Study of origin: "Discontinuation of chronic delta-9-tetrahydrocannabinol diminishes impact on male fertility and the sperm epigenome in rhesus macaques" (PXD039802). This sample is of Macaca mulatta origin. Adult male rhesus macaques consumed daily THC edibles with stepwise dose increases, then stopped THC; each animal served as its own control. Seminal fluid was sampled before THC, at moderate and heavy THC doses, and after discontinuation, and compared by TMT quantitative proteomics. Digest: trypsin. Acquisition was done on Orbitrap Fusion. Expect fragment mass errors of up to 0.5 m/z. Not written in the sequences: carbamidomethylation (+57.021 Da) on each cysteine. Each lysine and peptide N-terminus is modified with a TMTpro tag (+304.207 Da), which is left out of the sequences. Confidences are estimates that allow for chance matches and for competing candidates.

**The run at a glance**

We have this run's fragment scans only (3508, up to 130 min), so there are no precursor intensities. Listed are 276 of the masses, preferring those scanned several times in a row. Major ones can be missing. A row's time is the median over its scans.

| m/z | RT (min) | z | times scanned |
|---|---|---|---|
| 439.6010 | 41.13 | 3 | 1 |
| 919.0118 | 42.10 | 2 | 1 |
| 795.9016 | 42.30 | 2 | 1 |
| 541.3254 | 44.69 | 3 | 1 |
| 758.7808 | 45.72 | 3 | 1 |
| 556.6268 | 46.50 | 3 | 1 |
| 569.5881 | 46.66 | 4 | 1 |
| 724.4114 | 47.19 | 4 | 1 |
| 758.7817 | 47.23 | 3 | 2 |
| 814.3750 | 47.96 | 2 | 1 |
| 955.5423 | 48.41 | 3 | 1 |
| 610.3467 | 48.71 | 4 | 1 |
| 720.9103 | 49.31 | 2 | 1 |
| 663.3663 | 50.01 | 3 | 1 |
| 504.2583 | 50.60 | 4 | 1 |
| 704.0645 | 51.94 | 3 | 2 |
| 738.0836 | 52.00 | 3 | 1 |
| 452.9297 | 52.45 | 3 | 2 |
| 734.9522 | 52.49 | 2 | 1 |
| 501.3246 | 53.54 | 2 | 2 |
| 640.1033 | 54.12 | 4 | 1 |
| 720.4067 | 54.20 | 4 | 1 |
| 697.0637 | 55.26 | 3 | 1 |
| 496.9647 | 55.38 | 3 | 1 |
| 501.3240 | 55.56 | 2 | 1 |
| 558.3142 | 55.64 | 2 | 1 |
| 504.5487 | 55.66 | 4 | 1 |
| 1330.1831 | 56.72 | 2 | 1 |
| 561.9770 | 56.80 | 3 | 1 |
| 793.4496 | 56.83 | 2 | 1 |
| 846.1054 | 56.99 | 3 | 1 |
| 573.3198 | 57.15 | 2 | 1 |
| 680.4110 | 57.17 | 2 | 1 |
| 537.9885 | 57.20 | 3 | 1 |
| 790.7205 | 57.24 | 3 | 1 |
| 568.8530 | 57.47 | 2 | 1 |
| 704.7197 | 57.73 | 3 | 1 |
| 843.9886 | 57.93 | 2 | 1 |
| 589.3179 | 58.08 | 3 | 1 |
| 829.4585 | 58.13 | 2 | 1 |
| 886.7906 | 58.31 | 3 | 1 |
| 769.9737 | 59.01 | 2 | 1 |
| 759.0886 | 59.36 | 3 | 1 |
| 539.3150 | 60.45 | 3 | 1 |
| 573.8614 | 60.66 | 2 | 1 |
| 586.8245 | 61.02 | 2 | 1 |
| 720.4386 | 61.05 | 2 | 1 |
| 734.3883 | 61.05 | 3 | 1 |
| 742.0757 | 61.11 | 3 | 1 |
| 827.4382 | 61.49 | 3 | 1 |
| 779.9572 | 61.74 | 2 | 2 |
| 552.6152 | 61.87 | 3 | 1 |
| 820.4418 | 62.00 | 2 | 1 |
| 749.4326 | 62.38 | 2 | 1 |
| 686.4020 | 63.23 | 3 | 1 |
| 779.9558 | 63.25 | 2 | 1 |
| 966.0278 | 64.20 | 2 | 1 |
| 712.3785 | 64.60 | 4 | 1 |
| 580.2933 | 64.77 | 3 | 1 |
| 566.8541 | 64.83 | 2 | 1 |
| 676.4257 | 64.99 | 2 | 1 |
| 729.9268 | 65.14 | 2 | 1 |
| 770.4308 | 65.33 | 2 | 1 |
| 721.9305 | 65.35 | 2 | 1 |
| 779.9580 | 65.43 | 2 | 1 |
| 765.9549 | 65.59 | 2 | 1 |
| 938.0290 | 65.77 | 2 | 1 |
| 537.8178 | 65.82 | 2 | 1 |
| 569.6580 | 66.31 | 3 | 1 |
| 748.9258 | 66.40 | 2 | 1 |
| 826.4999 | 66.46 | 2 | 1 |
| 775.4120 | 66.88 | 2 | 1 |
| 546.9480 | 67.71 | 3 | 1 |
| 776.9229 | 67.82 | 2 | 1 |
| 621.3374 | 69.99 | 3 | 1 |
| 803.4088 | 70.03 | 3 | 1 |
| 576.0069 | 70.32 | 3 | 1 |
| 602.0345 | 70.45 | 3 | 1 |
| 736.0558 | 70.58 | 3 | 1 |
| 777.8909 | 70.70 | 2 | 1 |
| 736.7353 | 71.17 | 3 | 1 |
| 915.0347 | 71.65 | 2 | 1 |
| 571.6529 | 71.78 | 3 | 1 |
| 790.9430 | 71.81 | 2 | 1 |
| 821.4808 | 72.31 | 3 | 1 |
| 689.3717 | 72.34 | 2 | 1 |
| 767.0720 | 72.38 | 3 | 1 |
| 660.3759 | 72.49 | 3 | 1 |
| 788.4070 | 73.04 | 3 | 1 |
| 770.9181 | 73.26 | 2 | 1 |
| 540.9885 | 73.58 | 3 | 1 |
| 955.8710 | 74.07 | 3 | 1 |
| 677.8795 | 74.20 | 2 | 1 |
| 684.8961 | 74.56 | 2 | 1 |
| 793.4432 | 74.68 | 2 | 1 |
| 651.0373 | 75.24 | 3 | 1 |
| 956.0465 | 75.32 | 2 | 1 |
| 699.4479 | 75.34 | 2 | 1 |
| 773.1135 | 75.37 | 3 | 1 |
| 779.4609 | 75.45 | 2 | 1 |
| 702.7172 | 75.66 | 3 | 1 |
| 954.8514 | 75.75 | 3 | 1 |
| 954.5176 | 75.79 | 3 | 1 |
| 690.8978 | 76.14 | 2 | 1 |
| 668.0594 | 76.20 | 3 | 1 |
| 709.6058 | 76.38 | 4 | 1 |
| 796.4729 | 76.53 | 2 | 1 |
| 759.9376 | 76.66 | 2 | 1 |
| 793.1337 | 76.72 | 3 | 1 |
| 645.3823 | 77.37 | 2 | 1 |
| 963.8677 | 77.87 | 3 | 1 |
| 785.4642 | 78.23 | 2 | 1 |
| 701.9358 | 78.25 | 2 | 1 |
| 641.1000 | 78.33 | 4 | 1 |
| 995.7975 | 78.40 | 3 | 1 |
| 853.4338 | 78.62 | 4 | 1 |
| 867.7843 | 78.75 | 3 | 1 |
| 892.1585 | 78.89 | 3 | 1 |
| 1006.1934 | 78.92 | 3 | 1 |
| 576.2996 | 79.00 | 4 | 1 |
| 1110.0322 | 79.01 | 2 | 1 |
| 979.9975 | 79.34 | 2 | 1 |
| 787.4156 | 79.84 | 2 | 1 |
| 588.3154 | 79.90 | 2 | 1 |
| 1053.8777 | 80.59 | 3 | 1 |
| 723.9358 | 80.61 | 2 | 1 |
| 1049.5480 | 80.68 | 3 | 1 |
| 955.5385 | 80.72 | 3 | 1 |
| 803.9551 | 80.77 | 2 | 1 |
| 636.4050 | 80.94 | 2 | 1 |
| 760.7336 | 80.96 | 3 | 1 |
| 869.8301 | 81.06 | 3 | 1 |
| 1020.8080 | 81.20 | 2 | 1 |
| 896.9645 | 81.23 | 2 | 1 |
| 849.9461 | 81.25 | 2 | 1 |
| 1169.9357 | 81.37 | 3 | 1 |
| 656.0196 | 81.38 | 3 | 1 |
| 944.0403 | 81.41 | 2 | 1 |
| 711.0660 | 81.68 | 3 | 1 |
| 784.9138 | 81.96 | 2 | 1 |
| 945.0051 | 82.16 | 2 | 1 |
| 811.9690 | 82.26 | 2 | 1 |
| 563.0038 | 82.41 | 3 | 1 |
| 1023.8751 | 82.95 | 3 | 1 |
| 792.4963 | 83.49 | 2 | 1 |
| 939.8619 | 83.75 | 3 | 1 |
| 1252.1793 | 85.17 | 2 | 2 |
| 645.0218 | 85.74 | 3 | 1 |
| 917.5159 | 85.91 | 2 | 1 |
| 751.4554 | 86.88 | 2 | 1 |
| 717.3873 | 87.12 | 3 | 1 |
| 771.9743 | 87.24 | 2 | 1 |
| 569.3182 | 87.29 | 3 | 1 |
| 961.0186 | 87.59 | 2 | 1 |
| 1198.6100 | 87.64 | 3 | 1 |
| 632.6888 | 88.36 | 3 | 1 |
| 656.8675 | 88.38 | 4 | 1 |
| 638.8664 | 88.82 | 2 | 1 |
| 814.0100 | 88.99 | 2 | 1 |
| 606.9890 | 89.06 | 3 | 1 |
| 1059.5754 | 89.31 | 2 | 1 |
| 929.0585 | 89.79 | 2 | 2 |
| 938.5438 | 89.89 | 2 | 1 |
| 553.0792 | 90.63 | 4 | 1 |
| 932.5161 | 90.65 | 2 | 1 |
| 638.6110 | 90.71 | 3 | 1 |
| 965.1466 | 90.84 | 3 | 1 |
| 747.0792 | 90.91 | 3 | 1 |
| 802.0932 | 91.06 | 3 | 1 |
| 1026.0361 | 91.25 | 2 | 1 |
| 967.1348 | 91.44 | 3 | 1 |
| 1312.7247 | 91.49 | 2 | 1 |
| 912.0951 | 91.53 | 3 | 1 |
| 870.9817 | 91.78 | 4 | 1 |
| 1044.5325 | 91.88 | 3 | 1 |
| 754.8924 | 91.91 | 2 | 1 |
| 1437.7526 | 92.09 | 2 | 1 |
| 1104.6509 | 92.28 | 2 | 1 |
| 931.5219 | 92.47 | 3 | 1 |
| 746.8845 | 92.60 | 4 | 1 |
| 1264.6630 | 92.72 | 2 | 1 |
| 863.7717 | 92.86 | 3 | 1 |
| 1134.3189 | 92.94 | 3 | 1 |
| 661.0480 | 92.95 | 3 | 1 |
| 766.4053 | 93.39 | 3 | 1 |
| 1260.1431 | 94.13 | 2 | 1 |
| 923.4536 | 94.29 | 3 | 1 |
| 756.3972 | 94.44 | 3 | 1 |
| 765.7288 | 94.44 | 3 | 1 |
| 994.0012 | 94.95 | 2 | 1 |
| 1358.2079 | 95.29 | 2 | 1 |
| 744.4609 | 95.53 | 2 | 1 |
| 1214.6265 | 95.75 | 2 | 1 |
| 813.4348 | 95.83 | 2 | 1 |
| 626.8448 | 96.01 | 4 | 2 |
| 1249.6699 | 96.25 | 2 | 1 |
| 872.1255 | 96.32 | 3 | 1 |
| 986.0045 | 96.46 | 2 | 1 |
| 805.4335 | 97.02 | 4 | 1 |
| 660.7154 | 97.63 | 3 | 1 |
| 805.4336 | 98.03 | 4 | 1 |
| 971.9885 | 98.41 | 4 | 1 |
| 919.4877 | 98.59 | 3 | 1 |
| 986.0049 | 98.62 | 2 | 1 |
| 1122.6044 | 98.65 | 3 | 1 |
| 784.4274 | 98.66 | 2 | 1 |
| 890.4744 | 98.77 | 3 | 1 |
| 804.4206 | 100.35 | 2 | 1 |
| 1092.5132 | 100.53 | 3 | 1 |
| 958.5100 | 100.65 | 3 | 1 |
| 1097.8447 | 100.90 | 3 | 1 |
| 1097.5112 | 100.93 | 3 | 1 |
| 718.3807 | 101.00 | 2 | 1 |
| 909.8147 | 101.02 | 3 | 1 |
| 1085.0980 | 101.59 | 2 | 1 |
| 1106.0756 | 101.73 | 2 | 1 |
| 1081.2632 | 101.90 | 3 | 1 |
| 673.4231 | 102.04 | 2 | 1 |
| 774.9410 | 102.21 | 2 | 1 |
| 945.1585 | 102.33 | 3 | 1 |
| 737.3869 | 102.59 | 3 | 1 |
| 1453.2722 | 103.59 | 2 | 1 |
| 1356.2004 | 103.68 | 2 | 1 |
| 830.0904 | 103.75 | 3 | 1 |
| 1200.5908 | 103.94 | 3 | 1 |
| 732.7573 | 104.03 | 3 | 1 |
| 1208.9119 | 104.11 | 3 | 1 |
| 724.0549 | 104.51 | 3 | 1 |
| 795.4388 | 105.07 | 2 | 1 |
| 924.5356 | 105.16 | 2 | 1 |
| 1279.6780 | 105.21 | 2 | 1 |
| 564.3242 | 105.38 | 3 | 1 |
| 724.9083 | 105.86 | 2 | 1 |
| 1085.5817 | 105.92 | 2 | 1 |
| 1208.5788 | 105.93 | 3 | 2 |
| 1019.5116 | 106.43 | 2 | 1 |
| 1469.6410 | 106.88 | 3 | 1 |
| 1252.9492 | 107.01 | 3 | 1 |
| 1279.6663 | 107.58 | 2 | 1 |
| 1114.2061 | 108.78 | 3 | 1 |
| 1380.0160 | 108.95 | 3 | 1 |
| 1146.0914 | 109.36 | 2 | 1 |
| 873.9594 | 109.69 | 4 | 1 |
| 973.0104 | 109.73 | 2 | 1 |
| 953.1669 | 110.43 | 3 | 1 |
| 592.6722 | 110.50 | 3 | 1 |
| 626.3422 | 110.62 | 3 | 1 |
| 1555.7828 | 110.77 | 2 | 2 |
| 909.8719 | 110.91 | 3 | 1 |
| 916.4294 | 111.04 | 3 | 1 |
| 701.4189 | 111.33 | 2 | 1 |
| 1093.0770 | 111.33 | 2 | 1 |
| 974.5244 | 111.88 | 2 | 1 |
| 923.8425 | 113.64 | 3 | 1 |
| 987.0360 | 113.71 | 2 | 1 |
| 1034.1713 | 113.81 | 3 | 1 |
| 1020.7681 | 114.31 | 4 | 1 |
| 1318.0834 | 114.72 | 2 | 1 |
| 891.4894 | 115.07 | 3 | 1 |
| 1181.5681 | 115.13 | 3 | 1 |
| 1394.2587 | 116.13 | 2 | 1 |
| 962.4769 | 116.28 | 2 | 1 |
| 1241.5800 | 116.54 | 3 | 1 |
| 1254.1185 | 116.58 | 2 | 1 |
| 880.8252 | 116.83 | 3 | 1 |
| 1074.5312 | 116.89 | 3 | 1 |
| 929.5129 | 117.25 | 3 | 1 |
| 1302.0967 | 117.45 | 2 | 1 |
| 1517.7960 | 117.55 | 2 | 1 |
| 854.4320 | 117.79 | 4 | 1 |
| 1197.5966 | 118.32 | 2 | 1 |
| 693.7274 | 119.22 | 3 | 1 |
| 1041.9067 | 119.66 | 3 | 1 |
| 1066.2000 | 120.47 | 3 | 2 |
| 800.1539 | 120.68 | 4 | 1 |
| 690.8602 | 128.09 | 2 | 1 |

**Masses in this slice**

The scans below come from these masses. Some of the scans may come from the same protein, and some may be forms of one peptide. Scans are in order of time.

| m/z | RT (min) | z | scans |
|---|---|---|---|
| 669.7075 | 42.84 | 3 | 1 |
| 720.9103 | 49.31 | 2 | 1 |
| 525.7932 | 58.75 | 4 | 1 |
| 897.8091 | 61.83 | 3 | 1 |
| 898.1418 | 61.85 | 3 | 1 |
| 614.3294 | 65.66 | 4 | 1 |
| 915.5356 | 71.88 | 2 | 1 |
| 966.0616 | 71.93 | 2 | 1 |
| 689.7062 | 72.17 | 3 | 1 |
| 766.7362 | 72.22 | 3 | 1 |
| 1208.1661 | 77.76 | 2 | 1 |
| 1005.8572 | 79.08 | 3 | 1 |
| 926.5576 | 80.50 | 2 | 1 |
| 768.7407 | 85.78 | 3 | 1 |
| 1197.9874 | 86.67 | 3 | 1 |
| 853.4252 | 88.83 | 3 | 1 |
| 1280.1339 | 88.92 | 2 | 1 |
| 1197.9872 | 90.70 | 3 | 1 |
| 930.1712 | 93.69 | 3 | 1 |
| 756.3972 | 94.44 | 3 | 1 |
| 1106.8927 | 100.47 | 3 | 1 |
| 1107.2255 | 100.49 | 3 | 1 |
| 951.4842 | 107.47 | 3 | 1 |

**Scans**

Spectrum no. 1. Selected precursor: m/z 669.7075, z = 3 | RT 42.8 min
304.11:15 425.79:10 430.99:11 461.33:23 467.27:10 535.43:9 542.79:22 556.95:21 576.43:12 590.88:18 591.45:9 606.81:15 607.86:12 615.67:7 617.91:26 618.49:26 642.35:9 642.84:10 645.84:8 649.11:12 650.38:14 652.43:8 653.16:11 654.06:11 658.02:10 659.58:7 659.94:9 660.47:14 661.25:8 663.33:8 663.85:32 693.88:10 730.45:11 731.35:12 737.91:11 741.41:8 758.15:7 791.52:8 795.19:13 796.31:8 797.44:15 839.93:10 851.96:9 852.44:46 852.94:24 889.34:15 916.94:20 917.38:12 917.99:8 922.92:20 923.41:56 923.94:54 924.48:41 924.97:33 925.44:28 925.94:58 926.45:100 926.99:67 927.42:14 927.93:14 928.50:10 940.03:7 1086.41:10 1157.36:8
Best match: KIAYQSSSTEER [confident, 99%]
From: Semenogelin-2 (SEMG2, Q95196)
Assigned peaks: y2 304.11 | b2²⁺ 425.79 | b3²⁺ 461.33 | b4²⁺ 542.79 | b5²⁺ 606.81 | b6²⁺ 650.38 | p-H2O³⁺ 663.85 | b7²⁺ 693.88 | y7 795.19 | y7 isotope 796.31 | b10²⁺ 852.44 | b11²⁺ 916.94 | y8 923.41 | y9 1086.41 | y10 1157.36

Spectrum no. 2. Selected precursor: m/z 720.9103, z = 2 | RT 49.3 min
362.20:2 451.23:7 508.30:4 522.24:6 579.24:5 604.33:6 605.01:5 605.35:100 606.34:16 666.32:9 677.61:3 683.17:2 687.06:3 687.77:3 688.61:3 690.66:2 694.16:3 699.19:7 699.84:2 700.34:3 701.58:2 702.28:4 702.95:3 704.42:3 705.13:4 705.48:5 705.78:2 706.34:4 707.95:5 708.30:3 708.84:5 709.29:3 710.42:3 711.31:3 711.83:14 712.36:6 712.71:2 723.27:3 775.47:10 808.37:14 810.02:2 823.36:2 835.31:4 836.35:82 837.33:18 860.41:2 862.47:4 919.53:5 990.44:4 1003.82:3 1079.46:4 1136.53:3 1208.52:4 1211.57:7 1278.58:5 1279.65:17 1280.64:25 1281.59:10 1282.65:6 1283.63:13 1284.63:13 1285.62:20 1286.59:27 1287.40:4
Best match: GCGSGLPGK [confident, 99%]
From: LY6/PLAUR domain containing 3 (LYPD3, A0A5F8AD82)
Assigned peaks: b1 362.20 | y2 508.30 | b2 522.24 | b3 579.24 | y3 605.35 | y3 isotope 606.34 | b4 666.32 | p-H2O²⁺ 711.83 | b5 723.27 | y5 775.47 | a6 808.37 | b6 836.35 | b6 isotope 837.33 | y6 862.47 | y7 919.53 | b8 990.44 | y8 1079.46

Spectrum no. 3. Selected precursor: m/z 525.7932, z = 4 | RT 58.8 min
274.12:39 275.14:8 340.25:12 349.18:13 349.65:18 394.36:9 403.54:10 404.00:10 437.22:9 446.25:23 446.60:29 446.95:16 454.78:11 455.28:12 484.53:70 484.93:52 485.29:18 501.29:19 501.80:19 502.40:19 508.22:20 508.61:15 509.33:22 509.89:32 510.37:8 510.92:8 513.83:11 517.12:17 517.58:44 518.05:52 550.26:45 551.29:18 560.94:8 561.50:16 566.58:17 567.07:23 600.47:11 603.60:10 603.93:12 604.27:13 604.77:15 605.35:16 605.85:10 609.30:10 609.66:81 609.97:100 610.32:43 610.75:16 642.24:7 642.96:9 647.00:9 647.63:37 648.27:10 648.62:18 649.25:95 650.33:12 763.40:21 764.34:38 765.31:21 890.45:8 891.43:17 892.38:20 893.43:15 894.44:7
Best match: NKGHYQN(deam)VFEVR [tentative, 45%]; else N(deam)KGHYQNVFEVR [doubtful, 35%]; else NKGHYQ(deam)NVFEVR [doubtful, 10%]
The peaks do not settle the modification site.
From: Semenogelin-2 (SEMG2, Q95196)
Assigned peaks (best match): y2 274.12 | y7²⁺ 446.95 | b3²⁺ 454.78 | b7³⁺ 484.53 | b8³⁺ 517.58 | y4 550.26 | y4 isotope 551.29 | b5²⁺ 604.77 | b10³⁺ 609.97 | y5 649.25 | y5 isotope 650.33 | y6 764.34 | y6 isotope 765.31 | y7 892.38 | y7 isotope 893.43

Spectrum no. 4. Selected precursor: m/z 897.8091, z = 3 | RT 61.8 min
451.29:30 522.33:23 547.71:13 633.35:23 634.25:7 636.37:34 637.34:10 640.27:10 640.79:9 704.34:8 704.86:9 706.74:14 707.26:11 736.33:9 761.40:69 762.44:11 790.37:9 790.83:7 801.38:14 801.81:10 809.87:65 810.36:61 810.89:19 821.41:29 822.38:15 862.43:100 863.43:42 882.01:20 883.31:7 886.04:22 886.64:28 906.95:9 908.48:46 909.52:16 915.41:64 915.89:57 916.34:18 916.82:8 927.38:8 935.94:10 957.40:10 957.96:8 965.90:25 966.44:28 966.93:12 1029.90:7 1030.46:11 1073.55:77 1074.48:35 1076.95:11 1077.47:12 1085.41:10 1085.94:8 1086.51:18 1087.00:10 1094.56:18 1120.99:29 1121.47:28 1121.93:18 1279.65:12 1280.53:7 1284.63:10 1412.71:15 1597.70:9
Best match: SQIQTPNPNQGQWSGQNAK [confident, 99%]
From: Semenogelin-2 (SEMG2, Q95196)
Assigned peaks: y1 451.29 | y2 522.33 | b3 633.35 | b3 isotope 634.25 | y3 636.37 | y3 isotope 637.34 | y9²⁺ 640.27 | y10²⁺ 704.86 | b10²⁺ 706.74 | b4 or y11²⁺ 761.40 | b12-H2O²⁺ 790.37 | y12²⁺ 809.87 | y5 821.41 | y5 isotope 822.38 | b5 862.43 | b5 isotope 863.43 | b13-H2O²⁺ 883.31 | y6 908.48 | y6 isotope 909.52 | y14²⁺ 915.41 | b14²⁺ 935.94 | y15-NH3²⁺ 957.96 | y15²⁺ 966.44 | y16²⁺ 1030.46 | b7 1073.55 | b7 isotope 1074.48 | b17²⁺ 1085.41 | y17²⁺ 1086.51 | y7 1094.56 | b18²⁺ 1120.99 | y9 1279.65 | y9 isotope 1280.53 | b9 1284.63 | b10 1412.71 | b12 1597.70

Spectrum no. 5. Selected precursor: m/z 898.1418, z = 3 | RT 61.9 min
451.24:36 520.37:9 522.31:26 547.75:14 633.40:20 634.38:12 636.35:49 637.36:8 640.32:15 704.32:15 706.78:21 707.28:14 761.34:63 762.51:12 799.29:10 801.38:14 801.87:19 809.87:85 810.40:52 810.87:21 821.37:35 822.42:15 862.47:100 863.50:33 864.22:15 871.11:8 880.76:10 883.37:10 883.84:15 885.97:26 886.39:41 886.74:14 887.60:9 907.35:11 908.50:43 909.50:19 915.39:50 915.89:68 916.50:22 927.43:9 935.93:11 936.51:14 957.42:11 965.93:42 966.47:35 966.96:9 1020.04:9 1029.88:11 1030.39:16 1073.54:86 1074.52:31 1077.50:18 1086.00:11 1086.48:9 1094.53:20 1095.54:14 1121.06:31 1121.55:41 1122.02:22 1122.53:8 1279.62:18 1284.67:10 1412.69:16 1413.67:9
Best match: SQIQTPNPNQGQWSGQNAK at M+1 [leaning, 80%]
From: Semenogelin-2 (SEMG2, Q95196), if the peptide is right
Assigned peaks: y1 451.24 | b2 520.37 | y2 522.31 | y7²⁺ 547.75 | b3 633.40 | y3 636.35 | y3 isotope 637.36 | y9²⁺ 640.32 | y10²⁺ 704.32 | b10²⁺ 706.78 | y11²⁺ or b4 761.34 | b12²⁺ 799.29 | y12²⁺ 809.87 | y5 821.37 | y5 isotope 822.42 | b5 862.47 | b5 isotope 863.50 | b13-H2O²⁺ 883.37 | y6 908.50 | y6 isotope 909.50 | y14²⁺ 915.89 | b14²⁺ 935.93 | y15²⁺ 965.93 | y16²⁺ 1029.88 | b7 1073.54 | b7 isotope 1074.52 | y7-NH3 or y17-H2O²⁺ 1077.50 | y17²⁺ 1086.48 | y7 1094.53 | y7 isotope 1095.54 | b18²⁺ 1121.55 | y9 1279.62 | b9 1284.67 | b10 1412.69 | b10 isotope 1413.67

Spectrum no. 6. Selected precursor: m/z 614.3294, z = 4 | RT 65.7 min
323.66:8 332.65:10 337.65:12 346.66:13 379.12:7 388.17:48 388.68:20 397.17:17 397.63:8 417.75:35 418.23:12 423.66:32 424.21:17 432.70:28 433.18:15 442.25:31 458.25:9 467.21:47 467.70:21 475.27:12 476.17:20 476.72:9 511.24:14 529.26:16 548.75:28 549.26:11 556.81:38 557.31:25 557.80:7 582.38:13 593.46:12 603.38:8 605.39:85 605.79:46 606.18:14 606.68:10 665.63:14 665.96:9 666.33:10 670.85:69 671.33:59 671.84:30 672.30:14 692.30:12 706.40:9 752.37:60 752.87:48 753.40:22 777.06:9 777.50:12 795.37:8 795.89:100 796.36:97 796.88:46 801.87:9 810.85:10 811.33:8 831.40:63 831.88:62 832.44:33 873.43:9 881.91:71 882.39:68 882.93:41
Best match: HSYTASYDIYDLNKR [confident, 99%]
From: Dipeptidyl peptidase 4 (DPP4, F6VRB0)
Assigned peaks: b3²⁺ 346.66 | b4²⁺ 397.17 | b5²⁺ 432.70 | b1 442.25 | b2-H2O 511.24 | b2 529.26 | y8²⁺ 670.85 | b3 692.30 | y9²⁺ 752.37 | y10²⁺ 795.89 | b11²⁺ 810.85 | y11²⁺ 831.40 | y12²⁺ 881.91

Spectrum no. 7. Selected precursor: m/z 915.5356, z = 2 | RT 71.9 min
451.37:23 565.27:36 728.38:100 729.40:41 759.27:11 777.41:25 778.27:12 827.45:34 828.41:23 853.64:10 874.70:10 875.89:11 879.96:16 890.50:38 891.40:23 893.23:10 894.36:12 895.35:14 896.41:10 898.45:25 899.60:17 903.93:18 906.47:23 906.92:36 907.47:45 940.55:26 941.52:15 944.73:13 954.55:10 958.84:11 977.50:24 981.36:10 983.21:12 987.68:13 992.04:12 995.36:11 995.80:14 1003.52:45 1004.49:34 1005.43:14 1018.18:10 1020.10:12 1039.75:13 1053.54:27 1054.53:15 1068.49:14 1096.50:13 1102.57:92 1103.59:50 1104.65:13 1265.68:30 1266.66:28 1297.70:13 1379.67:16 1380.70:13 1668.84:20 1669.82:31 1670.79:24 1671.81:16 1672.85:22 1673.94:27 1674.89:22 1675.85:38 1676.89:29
Best match: TQNELLVYNK [confident, 99%]
From: Semenogelin-2 (SEMG2, Q95196)
Assigned peaks: y1 451.37 | y2 565.27 | y3 728.38 | y3 isotope 729.40 | b4-H2O 759.27 | b4 777.41 | b4 isotope 778.27 | y4 827.45 | y4 isotope 828.41 | b5 890.50 | b5 isotope 891.40 | p-H2O²⁺ 906.92 | p-NH3²⁺ 907.47 | y5 940.55 | y5 isotope 941.52 | b6 1003.52 | b6 isotope 1004.49 | y6 1053.54 | y6 isotope 1054.53 | b7 1102.57 | b7 isotope 1103.59 | b8 1265.68 | b8 isotope 1266.66 | b9 1379.67 | b9 isotope 1380.70

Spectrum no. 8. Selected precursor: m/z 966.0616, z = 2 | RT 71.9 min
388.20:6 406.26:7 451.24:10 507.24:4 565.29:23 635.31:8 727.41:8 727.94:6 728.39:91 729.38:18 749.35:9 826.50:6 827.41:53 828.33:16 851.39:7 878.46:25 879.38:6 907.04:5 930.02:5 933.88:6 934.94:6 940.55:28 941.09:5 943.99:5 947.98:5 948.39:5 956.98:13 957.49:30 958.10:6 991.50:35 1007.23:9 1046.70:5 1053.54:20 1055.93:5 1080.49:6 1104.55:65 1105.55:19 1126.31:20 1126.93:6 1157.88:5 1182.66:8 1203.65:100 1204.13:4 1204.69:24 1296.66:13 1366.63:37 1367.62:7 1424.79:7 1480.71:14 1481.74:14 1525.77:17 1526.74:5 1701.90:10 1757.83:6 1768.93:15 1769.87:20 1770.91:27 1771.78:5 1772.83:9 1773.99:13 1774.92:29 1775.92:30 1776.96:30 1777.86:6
Relative to scan 7, this peptide measures about 101.05 Da heavier. The peaks in common include that scan's y1, y2, y3, y4, y5 and y6. Moved by the same mass: that scan's b4 to 878.46 (b5 here), b5 to 991.50 (b6 here), b6 to 1104.55 (b7 here), b7 to 1203.65 (b8 here), b8 to 1366.63 (b9 here).
Best match: TTQNELLVYNK [confident, 99%]
From: Semenogelin-2 (SEMG2, Q95196)
Assigned peaks: b1 406.26 | y1 451.24 | b2 507.24 | y2 565.29 | b3 635.31 | y3 728.39 | y3 isotope 729.38 | b4 749.35 | y4 827.41 | y4 isotope 828.33 | b5 878.46 | b5 isotope 879.38 | y5 940.55 | p-H2O²⁺ 956.98 | b6 991.50 | y6 1053.54 | b7 1104.55 | b7 isotope 1105.55 | y7 1182.66 | b8 1203.65 | y8 1296.66 | b9 1366.63 | b9 isotope 1367.62 | y9 1424.79 | b10 1480.71 | b10 isotope 1481.74 | y10 1525.77 | y10 isotope 1526.74

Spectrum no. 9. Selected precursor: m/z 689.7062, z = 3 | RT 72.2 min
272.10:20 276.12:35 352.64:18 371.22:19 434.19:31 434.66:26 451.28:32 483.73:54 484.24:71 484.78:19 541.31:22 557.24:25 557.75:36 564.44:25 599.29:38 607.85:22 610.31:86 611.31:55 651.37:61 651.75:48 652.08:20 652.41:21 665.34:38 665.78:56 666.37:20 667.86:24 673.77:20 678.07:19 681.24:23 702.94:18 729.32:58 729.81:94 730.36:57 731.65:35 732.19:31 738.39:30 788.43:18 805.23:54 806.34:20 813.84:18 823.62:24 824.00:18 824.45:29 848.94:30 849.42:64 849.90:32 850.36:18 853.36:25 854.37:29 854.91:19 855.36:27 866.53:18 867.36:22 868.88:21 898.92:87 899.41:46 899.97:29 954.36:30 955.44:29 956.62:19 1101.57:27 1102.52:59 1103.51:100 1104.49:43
Best match: VHYYVFTDQPAAVPR [confident, 99%]
From: ABO, alpha 1-3-N-acetylgalactosaminyltransferase and alpha 1-3-galactosyltransferase (ABO, F6WUM3)
Assigned peaks: y2 272.10 | b3²⁺ 352.64 | y3 371.22 | b4²⁺ 434.19 | b5²⁺ 483.73 | b2 541.31 | b6²⁺ 557.24 | b7²⁺ 607.85 | y6 610.31 | b8²⁺ 665.78 | b9²⁺ 729.81 | y7 738.39 | b11²⁺ 813.84 | b12²⁺ 848.94 | y8 853.36 | b4 867.36 | b13²⁺ 898.92 | y9 954.36 | y10 1101.57

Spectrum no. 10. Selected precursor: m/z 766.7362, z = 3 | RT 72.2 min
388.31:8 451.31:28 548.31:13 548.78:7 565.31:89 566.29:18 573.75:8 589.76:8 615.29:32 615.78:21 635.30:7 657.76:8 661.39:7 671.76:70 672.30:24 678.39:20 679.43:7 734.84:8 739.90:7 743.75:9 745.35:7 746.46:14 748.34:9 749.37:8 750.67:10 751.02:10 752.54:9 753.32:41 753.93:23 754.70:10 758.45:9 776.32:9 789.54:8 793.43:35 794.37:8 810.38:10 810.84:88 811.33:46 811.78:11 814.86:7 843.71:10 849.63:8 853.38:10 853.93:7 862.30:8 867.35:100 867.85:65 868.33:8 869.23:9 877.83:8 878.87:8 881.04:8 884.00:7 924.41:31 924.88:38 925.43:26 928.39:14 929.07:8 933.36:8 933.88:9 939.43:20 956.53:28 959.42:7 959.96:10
Best match: HSYTASYDIYDLNK [confident, 99%]
From: Dipeptidyl peptidase 4 (DPP4, F6VRB0)
Assigned peaks: y1 451.31 | y2-NH3 548.31 | b7-H2O²⁺ 548.78 | y2 565.31 | y2 isotope 566.29 | b8²⁺ 615.29 | y3-NH3 661.39 | b9²⁺ 671.76 | y3 678.39 | y3 isotope 679.43 | b10²⁺ or y10²⁺ 753.32 | y4 or b4 793.43 | b11²⁺ 810.84 | b12²⁺ 867.35 | b13²⁺ 924.88 | y13²⁺ 929.07 | y5 956.53

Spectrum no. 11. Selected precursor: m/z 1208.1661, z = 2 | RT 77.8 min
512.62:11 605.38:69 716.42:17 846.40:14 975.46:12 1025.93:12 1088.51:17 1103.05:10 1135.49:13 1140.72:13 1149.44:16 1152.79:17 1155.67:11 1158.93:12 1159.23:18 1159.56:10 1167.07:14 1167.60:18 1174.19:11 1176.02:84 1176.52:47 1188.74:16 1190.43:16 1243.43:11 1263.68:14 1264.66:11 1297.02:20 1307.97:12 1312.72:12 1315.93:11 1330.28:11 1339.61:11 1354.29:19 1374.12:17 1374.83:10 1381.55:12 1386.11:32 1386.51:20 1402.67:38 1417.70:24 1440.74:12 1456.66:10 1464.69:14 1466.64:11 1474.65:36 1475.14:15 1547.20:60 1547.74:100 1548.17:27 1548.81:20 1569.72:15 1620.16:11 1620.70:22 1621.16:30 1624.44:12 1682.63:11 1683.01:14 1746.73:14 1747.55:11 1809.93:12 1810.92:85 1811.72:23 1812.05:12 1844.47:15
Best match: LQTQQM(ox)YNLELQPGK [fairly confident, 90%]
From: Beta-mannosidase (MANBA, A0A1D5QDB9)
Assigned peaks: y3 605.38 | y4-NH3 716.42 | y5 846.40 | y6 975.46 | y7 1088.51 | b9 1440.74 | b10 1569.72 | b11 1683.01 | b12 1810.92 | b12 isotope 1811.72

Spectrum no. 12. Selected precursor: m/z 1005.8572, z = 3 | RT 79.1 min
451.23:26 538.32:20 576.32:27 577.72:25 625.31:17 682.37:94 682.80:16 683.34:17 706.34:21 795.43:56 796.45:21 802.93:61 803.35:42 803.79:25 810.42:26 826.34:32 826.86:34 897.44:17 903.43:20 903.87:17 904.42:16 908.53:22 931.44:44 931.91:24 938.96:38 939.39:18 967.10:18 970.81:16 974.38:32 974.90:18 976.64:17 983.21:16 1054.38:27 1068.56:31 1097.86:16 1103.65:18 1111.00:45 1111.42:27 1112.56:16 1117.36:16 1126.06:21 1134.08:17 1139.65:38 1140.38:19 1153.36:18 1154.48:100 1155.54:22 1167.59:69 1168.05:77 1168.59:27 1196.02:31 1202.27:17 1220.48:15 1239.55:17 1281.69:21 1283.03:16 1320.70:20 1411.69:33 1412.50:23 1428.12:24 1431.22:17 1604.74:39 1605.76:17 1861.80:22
Best match: SLAPHGGTEPCPPEAAACLLGSSK [confident, 99%]
From: Cation-independent mannose-6-phosphate receptor (IGF2R, F6RDI1)
Assigned peaks: y1 451.23 | y2 538.32 | b3 576.32 | b9²⁺ 577.72 | y3 625.31 | y4 682.37 | b11²⁺ or y11²⁺ 706.34 | y5 795.43 | y5 isotope 796.45 | y13²⁺ 802.93 | b5 810.42 | b15²⁺ 903.43 | y6 908.53 | y15²⁺ 931.44 | b16²⁺ 938.96 | b17²⁺ 974.38 | b18²⁺ 1054.38 | y7 1068.56 | y19²⁺ 1103.65 | b19²⁺ 1111.00 | y8 1139.65 | b9 1154.48 | b9 isotope 1155.54 | b20²⁺ 1168.05 | b21²⁺ 1196.02 | y21²⁺ 1220.48 | b22²⁺ 1239.55 | y10 1281.69 | b23²⁺ 1283.03 | b11 1411.69 | b11 isotope 1412.50 | y13 1604.74 | y15 1861.80

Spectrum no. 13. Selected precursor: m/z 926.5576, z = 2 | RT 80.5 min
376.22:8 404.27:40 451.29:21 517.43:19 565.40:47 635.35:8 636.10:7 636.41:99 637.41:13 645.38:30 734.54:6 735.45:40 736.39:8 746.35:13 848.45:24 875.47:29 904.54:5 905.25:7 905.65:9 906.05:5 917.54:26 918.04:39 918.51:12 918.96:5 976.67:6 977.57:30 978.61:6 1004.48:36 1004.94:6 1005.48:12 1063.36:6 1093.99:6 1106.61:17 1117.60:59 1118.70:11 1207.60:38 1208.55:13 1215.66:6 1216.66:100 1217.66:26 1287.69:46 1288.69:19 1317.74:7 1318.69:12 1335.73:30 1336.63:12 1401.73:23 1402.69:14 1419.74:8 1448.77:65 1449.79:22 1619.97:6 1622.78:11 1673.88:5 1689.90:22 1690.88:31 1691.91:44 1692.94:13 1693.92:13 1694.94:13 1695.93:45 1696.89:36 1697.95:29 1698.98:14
Best match: VLQTEELVANK [confident, 99%]
From: Semenogelin-2 (SEMG2, Q95196)
Assigned peaks: a1 376.22 | b1 404.27 | y1 451.29 | b2 517.43 | y2 565.40 | y3 636.41 | y3 isotope 637.41 | b3 645.38 | y4 735.45 | y4 isotope 736.39 | b4 746.35 | y5 848.45 | b5 875.47 | p-H2O²⁺ 917.54 | y6 977.57 | y6 isotope 978.61 | b6 1004.48 | y7 1106.61 | b7 1117.60 | b7 isotope 1118.70 | y8 1207.60 | y8 isotope 1208.55 | b8 1216.66 | b8 isotope 1217.66 | b9 1287.69 | b9 isotope 1288.69 | y9-H2O 1317.74 | y9-NH3 1318.69 | y9 1335.73 | y9 isotope 1336.63 | b10 1401.73 | b10 isotope 1402.69 | y10 1448.77 | y10 isotope 1449.79

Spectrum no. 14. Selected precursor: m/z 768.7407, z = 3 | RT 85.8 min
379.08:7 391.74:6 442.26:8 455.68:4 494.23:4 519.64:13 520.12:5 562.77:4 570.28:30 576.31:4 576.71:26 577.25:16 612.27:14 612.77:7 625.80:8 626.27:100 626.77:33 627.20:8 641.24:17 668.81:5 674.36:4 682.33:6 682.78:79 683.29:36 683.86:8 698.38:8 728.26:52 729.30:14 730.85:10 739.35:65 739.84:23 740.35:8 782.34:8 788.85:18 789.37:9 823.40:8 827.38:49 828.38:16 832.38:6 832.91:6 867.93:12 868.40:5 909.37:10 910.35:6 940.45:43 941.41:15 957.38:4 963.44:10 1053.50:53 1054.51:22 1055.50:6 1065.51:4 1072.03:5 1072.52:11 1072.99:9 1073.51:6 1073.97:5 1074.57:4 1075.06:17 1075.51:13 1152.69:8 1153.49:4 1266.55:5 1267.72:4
Best match: HQPDQQNVLLVSFDGFR [confident, 99%]
From: Ectonucleotide pyrophosphatase/phosphodiesterase family member 5 (ENPP5, G7MPH5)
Assigned peaks: y3 379.08 | b4²⁺ 391.74 | b1 442.26 | b5²⁺ 455.68 | y4 494.23 | b6²⁺ 519.64 | b2 570.28 | b7²⁺ or y10²⁺ 576.71 | b8²⁺ 626.27 | y5 641.24 | b9²⁺ 682.78 | y6 728.26 | y6 isotope 729.30 | b10-NH3²⁺ or b10-H2O²⁺ 730.85 | b10²⁺ 739.35 | b4 782.34 | b11²⁺ 788.85 | b12-H2O²⁺ 823.40 | y7 827.38 | y7 isotope 828.38 | b12²⁺ 832.38 | y15²⁺ 867.93 | y8 940.45 | y8 isotope 941.41 | b14²⁺ 963.44 | y9 1053.50 | y9 isotope 1054.51 | b16²⁺ 1065.51 | y10 1152.69 | y11 1266.55 | y11 isotope 1267.72

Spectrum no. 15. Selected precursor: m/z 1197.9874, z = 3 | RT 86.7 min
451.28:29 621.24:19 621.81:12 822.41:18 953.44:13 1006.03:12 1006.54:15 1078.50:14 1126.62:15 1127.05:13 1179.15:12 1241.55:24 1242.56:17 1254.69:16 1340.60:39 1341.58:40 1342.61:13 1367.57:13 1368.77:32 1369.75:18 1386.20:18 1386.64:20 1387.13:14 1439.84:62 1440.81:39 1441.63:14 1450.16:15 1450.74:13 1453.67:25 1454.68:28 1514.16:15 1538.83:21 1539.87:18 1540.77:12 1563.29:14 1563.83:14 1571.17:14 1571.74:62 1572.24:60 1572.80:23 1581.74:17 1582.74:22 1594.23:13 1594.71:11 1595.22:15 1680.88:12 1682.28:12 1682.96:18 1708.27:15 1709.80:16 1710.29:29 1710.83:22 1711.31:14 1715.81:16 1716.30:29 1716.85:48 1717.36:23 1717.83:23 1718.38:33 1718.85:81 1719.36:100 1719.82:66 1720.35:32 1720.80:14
Best match: TQGGSQTNYVLQTEELVANKQQN(deam)K [tentative, 40%]; else TQGGSQTNYVLQTEELVANKQ(deam)QNK [doubtful, 35%]; else TQGGSQTNYVLQTEELVANKQQ(deam)NK [doubtful, 15%]; else TQGGSQTNYVLQTEELVAN(deam)KQQNK [doubtful, 10%]
The peaks do not settle the modification site.
From: Semenogelin-2 (SEMG2, Q95196)
Assigned peaks (best match): y1 451.28 | y4 822.41 | y19³⁺ 953.44 | y12²⁺ 1006.54 | b8 1078.50 | y14²⁺ 1126.62 | b9 1241.55 | b9 isotope 1242.56 | y5 1254.69 | b10 1340.60 | b10 isotope 1341.58 | y6 1368.77 | y6 isotope 1369.75 | b20²⁺ 1386.20 | y7 1439.84 | y7 isotope 1440.81 | b21²⁺ 1450.16 | b11 1453.67 | b22²⁺ 1514.16 | y8 1538.83 | y8 isotope 1539.87 | b23²⁺ 1571.74 | b12 1581.74 | y23²⁺ 1594.23 | b13 1682.96

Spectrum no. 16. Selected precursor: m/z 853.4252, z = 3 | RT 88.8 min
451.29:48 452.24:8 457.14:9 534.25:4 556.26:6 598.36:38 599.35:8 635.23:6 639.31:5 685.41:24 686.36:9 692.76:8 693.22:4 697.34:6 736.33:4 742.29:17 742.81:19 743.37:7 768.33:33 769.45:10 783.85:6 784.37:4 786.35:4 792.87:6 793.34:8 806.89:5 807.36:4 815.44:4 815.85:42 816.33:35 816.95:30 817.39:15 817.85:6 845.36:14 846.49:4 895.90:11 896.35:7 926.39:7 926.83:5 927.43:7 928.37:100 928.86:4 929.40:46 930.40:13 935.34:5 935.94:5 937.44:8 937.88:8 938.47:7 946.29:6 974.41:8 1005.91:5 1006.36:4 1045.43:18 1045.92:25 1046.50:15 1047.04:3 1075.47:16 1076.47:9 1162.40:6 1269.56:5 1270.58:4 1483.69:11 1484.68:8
Best match: TQYACPPFDVTECSFK [confident, 99%]
From: Cation-independent mannose-6-phosphate receptor (IGF2R, F6RDI1)
Assigned peaks: y1 451.29 | y1 isotope 452.24 | b2 534.25 | y2 598.36 | y2 isotope 599.35 | b8²⁺ 635.23 | y3 685.41 | y3 isotope 686.36 | b9²⁺ 692.76 | b3 697.34 | b10²⁺ 742.81 | b4 768.33 | b4 isotope 769.45 | b11-H2O²⁺ 783.85 | b11²⁺ 793.34 | y11-H2O²⁺ 806.89 | y11²⁺ 815.85 | y4 845.36 | y4 isotope 846.49 | y12²⁺ 895.90 | b5 928.37 | b13²⁺ 937.44 | y5 974.41 | b15-H2O²⁺ 1045.43 | y6 1075.47 | y6 isotope 1076.47 | b8 1269.56 | b8 isotope 1270.58 | b10 1483.69 | b10 isotope 1484.68

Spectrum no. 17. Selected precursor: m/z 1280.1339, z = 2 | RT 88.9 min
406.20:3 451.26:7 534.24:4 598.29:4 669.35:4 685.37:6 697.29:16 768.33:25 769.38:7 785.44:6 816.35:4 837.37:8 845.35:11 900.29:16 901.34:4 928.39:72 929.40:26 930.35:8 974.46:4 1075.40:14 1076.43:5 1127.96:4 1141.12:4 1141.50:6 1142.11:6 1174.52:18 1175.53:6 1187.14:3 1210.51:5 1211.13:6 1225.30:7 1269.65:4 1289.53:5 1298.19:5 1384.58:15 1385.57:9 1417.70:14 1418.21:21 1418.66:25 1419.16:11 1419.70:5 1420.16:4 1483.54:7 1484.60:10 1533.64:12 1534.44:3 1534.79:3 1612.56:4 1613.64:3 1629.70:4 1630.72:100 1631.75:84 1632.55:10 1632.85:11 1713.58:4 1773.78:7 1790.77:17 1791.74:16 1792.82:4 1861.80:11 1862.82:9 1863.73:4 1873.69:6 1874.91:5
Best match: TQYACPPFDVTECSFK at M+1 [confident, 99%]
From: Cation-independent mannose-6-phosphate receptor (IGF2R, F6RDI1)
Assigned peaks: b1 406.20 | y1 451.26 | b2 534.24 | y2 598.29 | a3 669.35 | y3 685.37 | b3 697.29 | b4 768.33 | b4 isotope 769.38 | y4 845.35 | a5 900.29 | b5 928.39 | b5 isotope 929.40 | y5 974.46 | y6 1075.40 | y6 isotope 1076.43 | y7 1174.52 | y7 isotope 1175.53 | b8 1269.65 | y8 1289.53 | b9 1384.58 | b9 isotope 1385.57 | y9-H2O 1418.66 | b10 1483.54 | y10 1533.64 | y10 isotope 1534.44 | y11 1630.72 | y11 isotope 1631.75 | y12-NH3 1773.78 | y12 1790.77 | y12 isotope 1791.74 | y13 1861.80 | y13 isotope 1862.82 | b13 1873.69

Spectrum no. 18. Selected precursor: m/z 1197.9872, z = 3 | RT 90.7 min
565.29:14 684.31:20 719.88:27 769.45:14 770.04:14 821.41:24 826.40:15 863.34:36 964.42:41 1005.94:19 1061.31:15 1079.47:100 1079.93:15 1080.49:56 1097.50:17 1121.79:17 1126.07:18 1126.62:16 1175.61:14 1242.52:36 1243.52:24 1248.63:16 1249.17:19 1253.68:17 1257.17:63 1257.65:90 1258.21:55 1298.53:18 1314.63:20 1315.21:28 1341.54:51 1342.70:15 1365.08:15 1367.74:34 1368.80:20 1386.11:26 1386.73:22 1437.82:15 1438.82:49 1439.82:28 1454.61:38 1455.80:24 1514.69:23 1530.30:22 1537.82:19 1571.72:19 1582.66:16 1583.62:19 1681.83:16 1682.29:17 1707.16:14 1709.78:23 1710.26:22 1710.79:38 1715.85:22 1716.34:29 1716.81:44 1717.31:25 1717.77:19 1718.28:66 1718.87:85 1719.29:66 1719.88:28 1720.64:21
Best match: TQGGSQTN(deam)YVLQTEELVANKQQNK [fairly confident, 95%]
From: Semenogelin-2 (SEMG2, Q95196)
Assigned peaks: y2 565.29 | y6²⁺ 684.31 | y7²⁺ 719.88 | y8²⁺ 769.45 | y4 821.41 | b6 863.34 | b7 964.42 | y12²⁺ 1005.94 | b8 1079.47 | y14²⁺ 1126.07 | y15²⁺ 1175.61 | b9 1242.52 | b9 isotope 1243.52 | y5 1253.68 | y16²⁺ 1257.65 | y17²⁺ 1315.21 | b10 1341.54 | b10 isotope 1342.70 | y18²⁺ 1365.08 | y6 1367.74 | y6 isotope 1368.80 | b20²⁺ 1386.11 | y7 1438.82 | y7 isotope 1439.82 | b11 1454.61 | b11 isotope 1455.80 | b22²⁺ 1514.69 | y22²⁺ 1530.30 | y8 1537.82 | b23²⁺ 1571.72 | b12 1582.66 | b12 isotope 1583.62

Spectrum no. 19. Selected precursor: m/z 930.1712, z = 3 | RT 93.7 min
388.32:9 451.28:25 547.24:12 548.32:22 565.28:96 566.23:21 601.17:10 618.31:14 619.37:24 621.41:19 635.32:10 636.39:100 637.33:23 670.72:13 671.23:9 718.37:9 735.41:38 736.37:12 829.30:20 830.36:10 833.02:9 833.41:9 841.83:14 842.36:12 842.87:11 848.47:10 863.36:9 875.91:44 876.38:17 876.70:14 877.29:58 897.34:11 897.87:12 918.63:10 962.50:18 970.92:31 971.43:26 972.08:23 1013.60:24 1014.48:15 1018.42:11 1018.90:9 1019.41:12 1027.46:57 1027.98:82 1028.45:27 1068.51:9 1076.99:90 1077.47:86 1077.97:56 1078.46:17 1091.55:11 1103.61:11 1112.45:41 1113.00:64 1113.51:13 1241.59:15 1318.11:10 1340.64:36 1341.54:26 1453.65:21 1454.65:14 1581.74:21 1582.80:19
Against scan 13, this peptide measures about 936.39 Da heavier. Recurring here: that scan's y1, y2, y3 and y5. Moved by the same mass: scan 13's b1 to 1340.64 (b10 here), b2 to 1453.65 (b11 here), b3 to 1581.74 (b12 here).
Best match: TQGGSQTNYVLQTEELVANK [confident, 99%]
From: Semenogelin-2 (SEMG2, Q95196)
Assigned peaks: y1 451.28 | y2-H2O 547.24 | y2-NH3 548.32 | y2 565.28 | y2 isotope 566.23 | y3-H2O 618.31 | y3-NH3 619.37 | y3 636.39 | y3 isotope 637.33 | b10²⁺ 670.72 | y4 or b5 735.41 | b13-H2O²⁺ 833.02 | b13²⁺ 841.83 | y5 848.47 | b6 863.36 | b15²⁺ 970.92 | b16²⁺ or y15²⁺ 1027.46 | b17²⁺ 1076.99 | b18-H2O²⁺ 1103.61 | b18²⁺ 1113.00 | b9 1241.59 | b10 1340.64 | b10 isotope 1341.54 | b11 1453.65 | b11 isotope 1454.65 | b12 1581.74 | b12 isotope 1582.80

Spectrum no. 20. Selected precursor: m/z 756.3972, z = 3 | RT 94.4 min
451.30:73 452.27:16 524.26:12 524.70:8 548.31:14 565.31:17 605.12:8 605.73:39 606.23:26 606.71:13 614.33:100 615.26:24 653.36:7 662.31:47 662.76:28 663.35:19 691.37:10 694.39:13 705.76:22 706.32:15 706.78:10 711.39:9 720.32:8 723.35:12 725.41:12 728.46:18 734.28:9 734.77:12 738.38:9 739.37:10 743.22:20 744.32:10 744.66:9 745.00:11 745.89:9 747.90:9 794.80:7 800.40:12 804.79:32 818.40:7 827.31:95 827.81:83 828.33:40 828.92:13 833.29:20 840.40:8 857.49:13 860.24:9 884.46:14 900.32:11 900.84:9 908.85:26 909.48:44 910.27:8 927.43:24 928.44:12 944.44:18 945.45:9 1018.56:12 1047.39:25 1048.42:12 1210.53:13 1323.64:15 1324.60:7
Best match: TSDYLYYISNEYK [confident, 99%]
From: Dipeptidyl peptidase 4 (DPP4, F6VRB0)
Assigned peaks: y1 451.30 | y1 isotope 452.27 | b6²⁺ 524.26 | b7²⁺ 605.73 | y2 614.33 | y2 isotope 615.26 | b8-H2O²⁺ 653.36 | b8²⁺ 662.31 | b9²⁺ 705.76 | y3-H2O 725.41 | b11-H2O²⁺ 818.40 | b11²⁺ 827.31 | y4-NH3 840.40 | y4 857.49 | b5 884.46 | b12²⁺ 908.85 | y5-NH3 927.43 | y5-NH3 isotope 928.44 | y5 944.44 | y5 isotope 945.45 | b6 1047.39 | b6 isotope 1048.42 | b7 1210.53 | b8 1323.64 | b8 isotope 1324.60

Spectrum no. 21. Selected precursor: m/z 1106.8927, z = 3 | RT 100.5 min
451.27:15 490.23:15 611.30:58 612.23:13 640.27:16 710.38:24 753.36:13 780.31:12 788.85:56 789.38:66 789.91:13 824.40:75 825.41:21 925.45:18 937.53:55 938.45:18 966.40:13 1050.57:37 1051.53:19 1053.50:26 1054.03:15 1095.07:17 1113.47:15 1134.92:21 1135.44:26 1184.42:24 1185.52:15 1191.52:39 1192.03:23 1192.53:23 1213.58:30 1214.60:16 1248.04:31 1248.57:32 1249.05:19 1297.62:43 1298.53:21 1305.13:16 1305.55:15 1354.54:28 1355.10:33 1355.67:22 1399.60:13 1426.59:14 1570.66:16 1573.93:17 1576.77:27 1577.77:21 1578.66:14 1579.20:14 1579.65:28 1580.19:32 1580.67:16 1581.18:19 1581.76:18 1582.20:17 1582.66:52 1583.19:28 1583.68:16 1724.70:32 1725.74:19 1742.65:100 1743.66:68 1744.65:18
Best match: YSENWEAITATGDPEHYLINVCK [confident, 99%]
From: Cation-independent mannose-6-phosphate receptor (IGF2R, F6RDI1)
Assigned peaks: y1 451.27 | y2 611.30 | y2 isotope 612.23 | y3 710.38 | b4-H2O 780.31 | y10²⁺ 789.38 | y4 824.40 | y4 isotope 825.41 | y13²⁺ 925.45 | y5 937.53 | y5 isotope 938.45 | b5-H2O 966.40 | y6 1050.57 | y6 isotope 1051.53 | b16²⁺ 1053.50 | b6 1113.47 | b17²⁺ 1135.44 | b7 1184.42 | b7 isotope 1185.52 | b18²⁺ 1191.52 | y7 1213.58 | y7 isotope 1214.60 | b19²⁺ 1248.57 | b8 1297.62 | b8 isotope 1298.53 | b20²⁺ 1305.13 | b21²⁺ 1355.10 | y22²⁺ or b22-NH3²⁺ 1426.59 | b11 1570.66 | y10 1576.77 | y10 isotope 1577.77 | b13 1742.65 | b13 isotope 1743.66

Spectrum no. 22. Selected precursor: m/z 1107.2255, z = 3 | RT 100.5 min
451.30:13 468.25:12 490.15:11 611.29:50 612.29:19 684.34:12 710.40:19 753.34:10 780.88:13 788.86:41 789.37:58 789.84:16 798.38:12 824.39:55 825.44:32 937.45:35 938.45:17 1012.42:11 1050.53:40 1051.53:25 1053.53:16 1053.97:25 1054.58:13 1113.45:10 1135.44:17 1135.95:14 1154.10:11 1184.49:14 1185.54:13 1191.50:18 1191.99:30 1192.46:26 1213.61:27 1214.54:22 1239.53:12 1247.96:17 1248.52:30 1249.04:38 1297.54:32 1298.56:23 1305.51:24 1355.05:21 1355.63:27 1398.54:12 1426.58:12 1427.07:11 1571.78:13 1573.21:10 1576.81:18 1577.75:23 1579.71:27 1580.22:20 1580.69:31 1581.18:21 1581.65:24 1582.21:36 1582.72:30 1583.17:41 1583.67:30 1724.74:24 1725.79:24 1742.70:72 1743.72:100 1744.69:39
Best match: YSENWEAITATGDPEHYLINVCK at M+1 [doubtful, 30%]; else YSENWEAITATGDPEHYLIN(deam)VCK [doubtful, 15%]
A deamidated peptide is hard to tell from a heavier isotope of the unmodified one.
From: Cation-independent mannose-6-phosphate receptor (IGF2R, F6RDI1), if the peptide is right
Assigned peaks (best match): y1 451.30 | b1 468.25 | y2 611.29 | y2 isotope 612.29 | b3 684.34 | y3 710.40 | y10²⁺ 789.37 | b4 798.38 | y4 824.39 | y4 isotope 825.44 | y5 937.45 | y5 isotope 938.45 | y6 1050.53 | y6 isotope 1051.53 | b16²⁺ 1053.97 | b6 1113.45 | b17²⁺ 1135.44 | b7 1184.49 | b7 isotope 1185.54 | b18²⁺ 1191.99 | y7 1213.61 | y7 isotope 1214.54 | b19-NH3²⁺ or b19-H2O²⁺ 1239.53 | b19²⁺ 1248.52 | b8 1297.54 | b8 isotope 1298.56 | b20²⁺ 1305.51 | b21²⁺ 1355.05 | b9 1398.54 | y10 1576.81 | b13-H2O 1724.74 | b13-H2O isotope 1725.79 | b13 1742.70

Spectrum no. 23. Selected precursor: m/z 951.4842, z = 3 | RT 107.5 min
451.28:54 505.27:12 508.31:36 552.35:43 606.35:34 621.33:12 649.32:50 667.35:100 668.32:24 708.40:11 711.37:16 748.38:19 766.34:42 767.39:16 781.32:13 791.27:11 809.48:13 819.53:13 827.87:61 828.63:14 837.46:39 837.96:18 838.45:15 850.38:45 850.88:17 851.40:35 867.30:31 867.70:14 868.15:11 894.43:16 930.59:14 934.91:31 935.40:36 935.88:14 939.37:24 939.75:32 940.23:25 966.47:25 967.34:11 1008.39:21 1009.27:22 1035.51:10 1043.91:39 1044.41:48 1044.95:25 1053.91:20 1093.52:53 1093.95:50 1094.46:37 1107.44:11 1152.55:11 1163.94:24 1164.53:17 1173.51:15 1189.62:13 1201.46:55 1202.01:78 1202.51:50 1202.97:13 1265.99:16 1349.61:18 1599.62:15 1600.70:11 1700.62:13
Best match: EATPFPELCSYTWEAVDTK [confident, 99%]
From: Cation-independent mannose-6-phosphate receptor (IGF2R, F6RDI1)
Assigned peaks: y1 451.28 | b2 505.27 | y2 552.35 | b3 606.35 | y3-H2O 649.32 | y3 667.35 | y3 isotope 668.32 | y4-H2O 748.38 | y4 766.34 | y4 isotope 767.39 | y5-H2O 819.53 | y5 837.46 | b5 850.38 | b12²⁺ 850.88 | b13-H2O²⁺ 934.91 | y6 966.47 | y6 isotope 967.34 | b14²⁺ 1008.39 | b15²⁺ 1044.41 | b16²⁺ 1093.52 | y7 1152.55 | b8 1189.62 | b18²⁺ 1202.01 | b9 1349.61 | b11 1599.62 | b11 isotope 1600.70

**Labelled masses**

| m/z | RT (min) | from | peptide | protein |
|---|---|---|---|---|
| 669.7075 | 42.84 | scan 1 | KIAYQSSSTEER | SEMG2 |
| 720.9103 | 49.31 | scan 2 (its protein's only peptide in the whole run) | GCGSGLPGK | LYPD3 (rests on one peptide) |
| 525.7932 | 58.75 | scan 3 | NKGHYQN(deam)VFEVR (site uncertain) | SEMG2 |
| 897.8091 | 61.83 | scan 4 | SQIQTPNPNQGQWSGQNAK | SEMG2 |
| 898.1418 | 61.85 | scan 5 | SQIQTPNPNQGQWSGQNAK at M+1 (uncertain) | SEMG2, if the peptide is right |
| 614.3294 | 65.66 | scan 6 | HSYTASYDIYDLNKR | DPP4 |
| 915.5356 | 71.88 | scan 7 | TQNELLVYNK | SEMG2 |
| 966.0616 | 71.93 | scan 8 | TTQNELLVYNK | SEMG2 |
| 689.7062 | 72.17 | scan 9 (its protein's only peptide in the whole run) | VHYYVFTDQPAAVPR | ABO (rests on one peptide) |
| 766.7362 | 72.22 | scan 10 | HSYTASYDIYDLNK | DPP4 |
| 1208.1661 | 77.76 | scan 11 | LQTQQM(ox)YNLELQPGK | MANBA |
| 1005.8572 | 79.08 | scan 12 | SLAPHGGTEPCPPEAAACLLGSSK | IGF2R |
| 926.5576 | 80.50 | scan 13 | VLQTEELVANK | SEMG2 |
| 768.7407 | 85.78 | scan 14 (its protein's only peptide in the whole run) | HQPDQQNVLLVSFDGFR | ENPP5 (rests on one peptide) |
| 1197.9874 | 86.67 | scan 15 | TQGGSQTNYVLQTEELVANKQQN(deam)K (site uncertain) | SEMG2 |
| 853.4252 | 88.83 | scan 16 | TQYACPPFDVTECSFK | IGF2R |
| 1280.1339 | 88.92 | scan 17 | TQYACPPFDVTECSFK at M+1 | IGF2R |
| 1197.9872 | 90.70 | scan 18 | TQGGSQTN(deam)YVLQTEELVANKQQNK | SEMG2 |
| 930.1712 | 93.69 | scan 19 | TQGGSQTNYVLQTEELVANK | SEMG2 |
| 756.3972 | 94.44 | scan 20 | TSDYLYYISNEYK | DPP4 |
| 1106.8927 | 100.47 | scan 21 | YSENWEAITATGDPEHYLINVCK | IGF2R |
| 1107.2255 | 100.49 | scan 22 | YSENWEAITATGDPEHYLINVCK at M+1 (only a guess) | IGF2R, if the peptide is right |
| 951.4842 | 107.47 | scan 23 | EATPFPELCSYTWEAVDTK | IGF2R |

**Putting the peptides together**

- Scans 1, 3, 4, 7, 8, 13, 15, 18 and 19: 8 peptides of Semenogelin-2 (SEMG2, Q95196). These scans cover residues 186-209, 220-231, 259-269, 589-600 and 630-648 of its 706 residues. Scan 5 may belong here too.
- Scans 6, 10 and 20: 3 peptides of Dipeptidyl peptidase 4 (DPP4, F6VRB0). These scans cover residues 126-140 and 411-423 of its 766 residues.
- Scans 12, 16, 17, 21 and 23: 4 peptides of Cation-independent mannose-6-phosphate receptor (IGF2R, F6RDI1). These scans cover residues 41-59, 1357-1372 and 1387-1433 of its 2491 residues. Scan 22 may belong here too.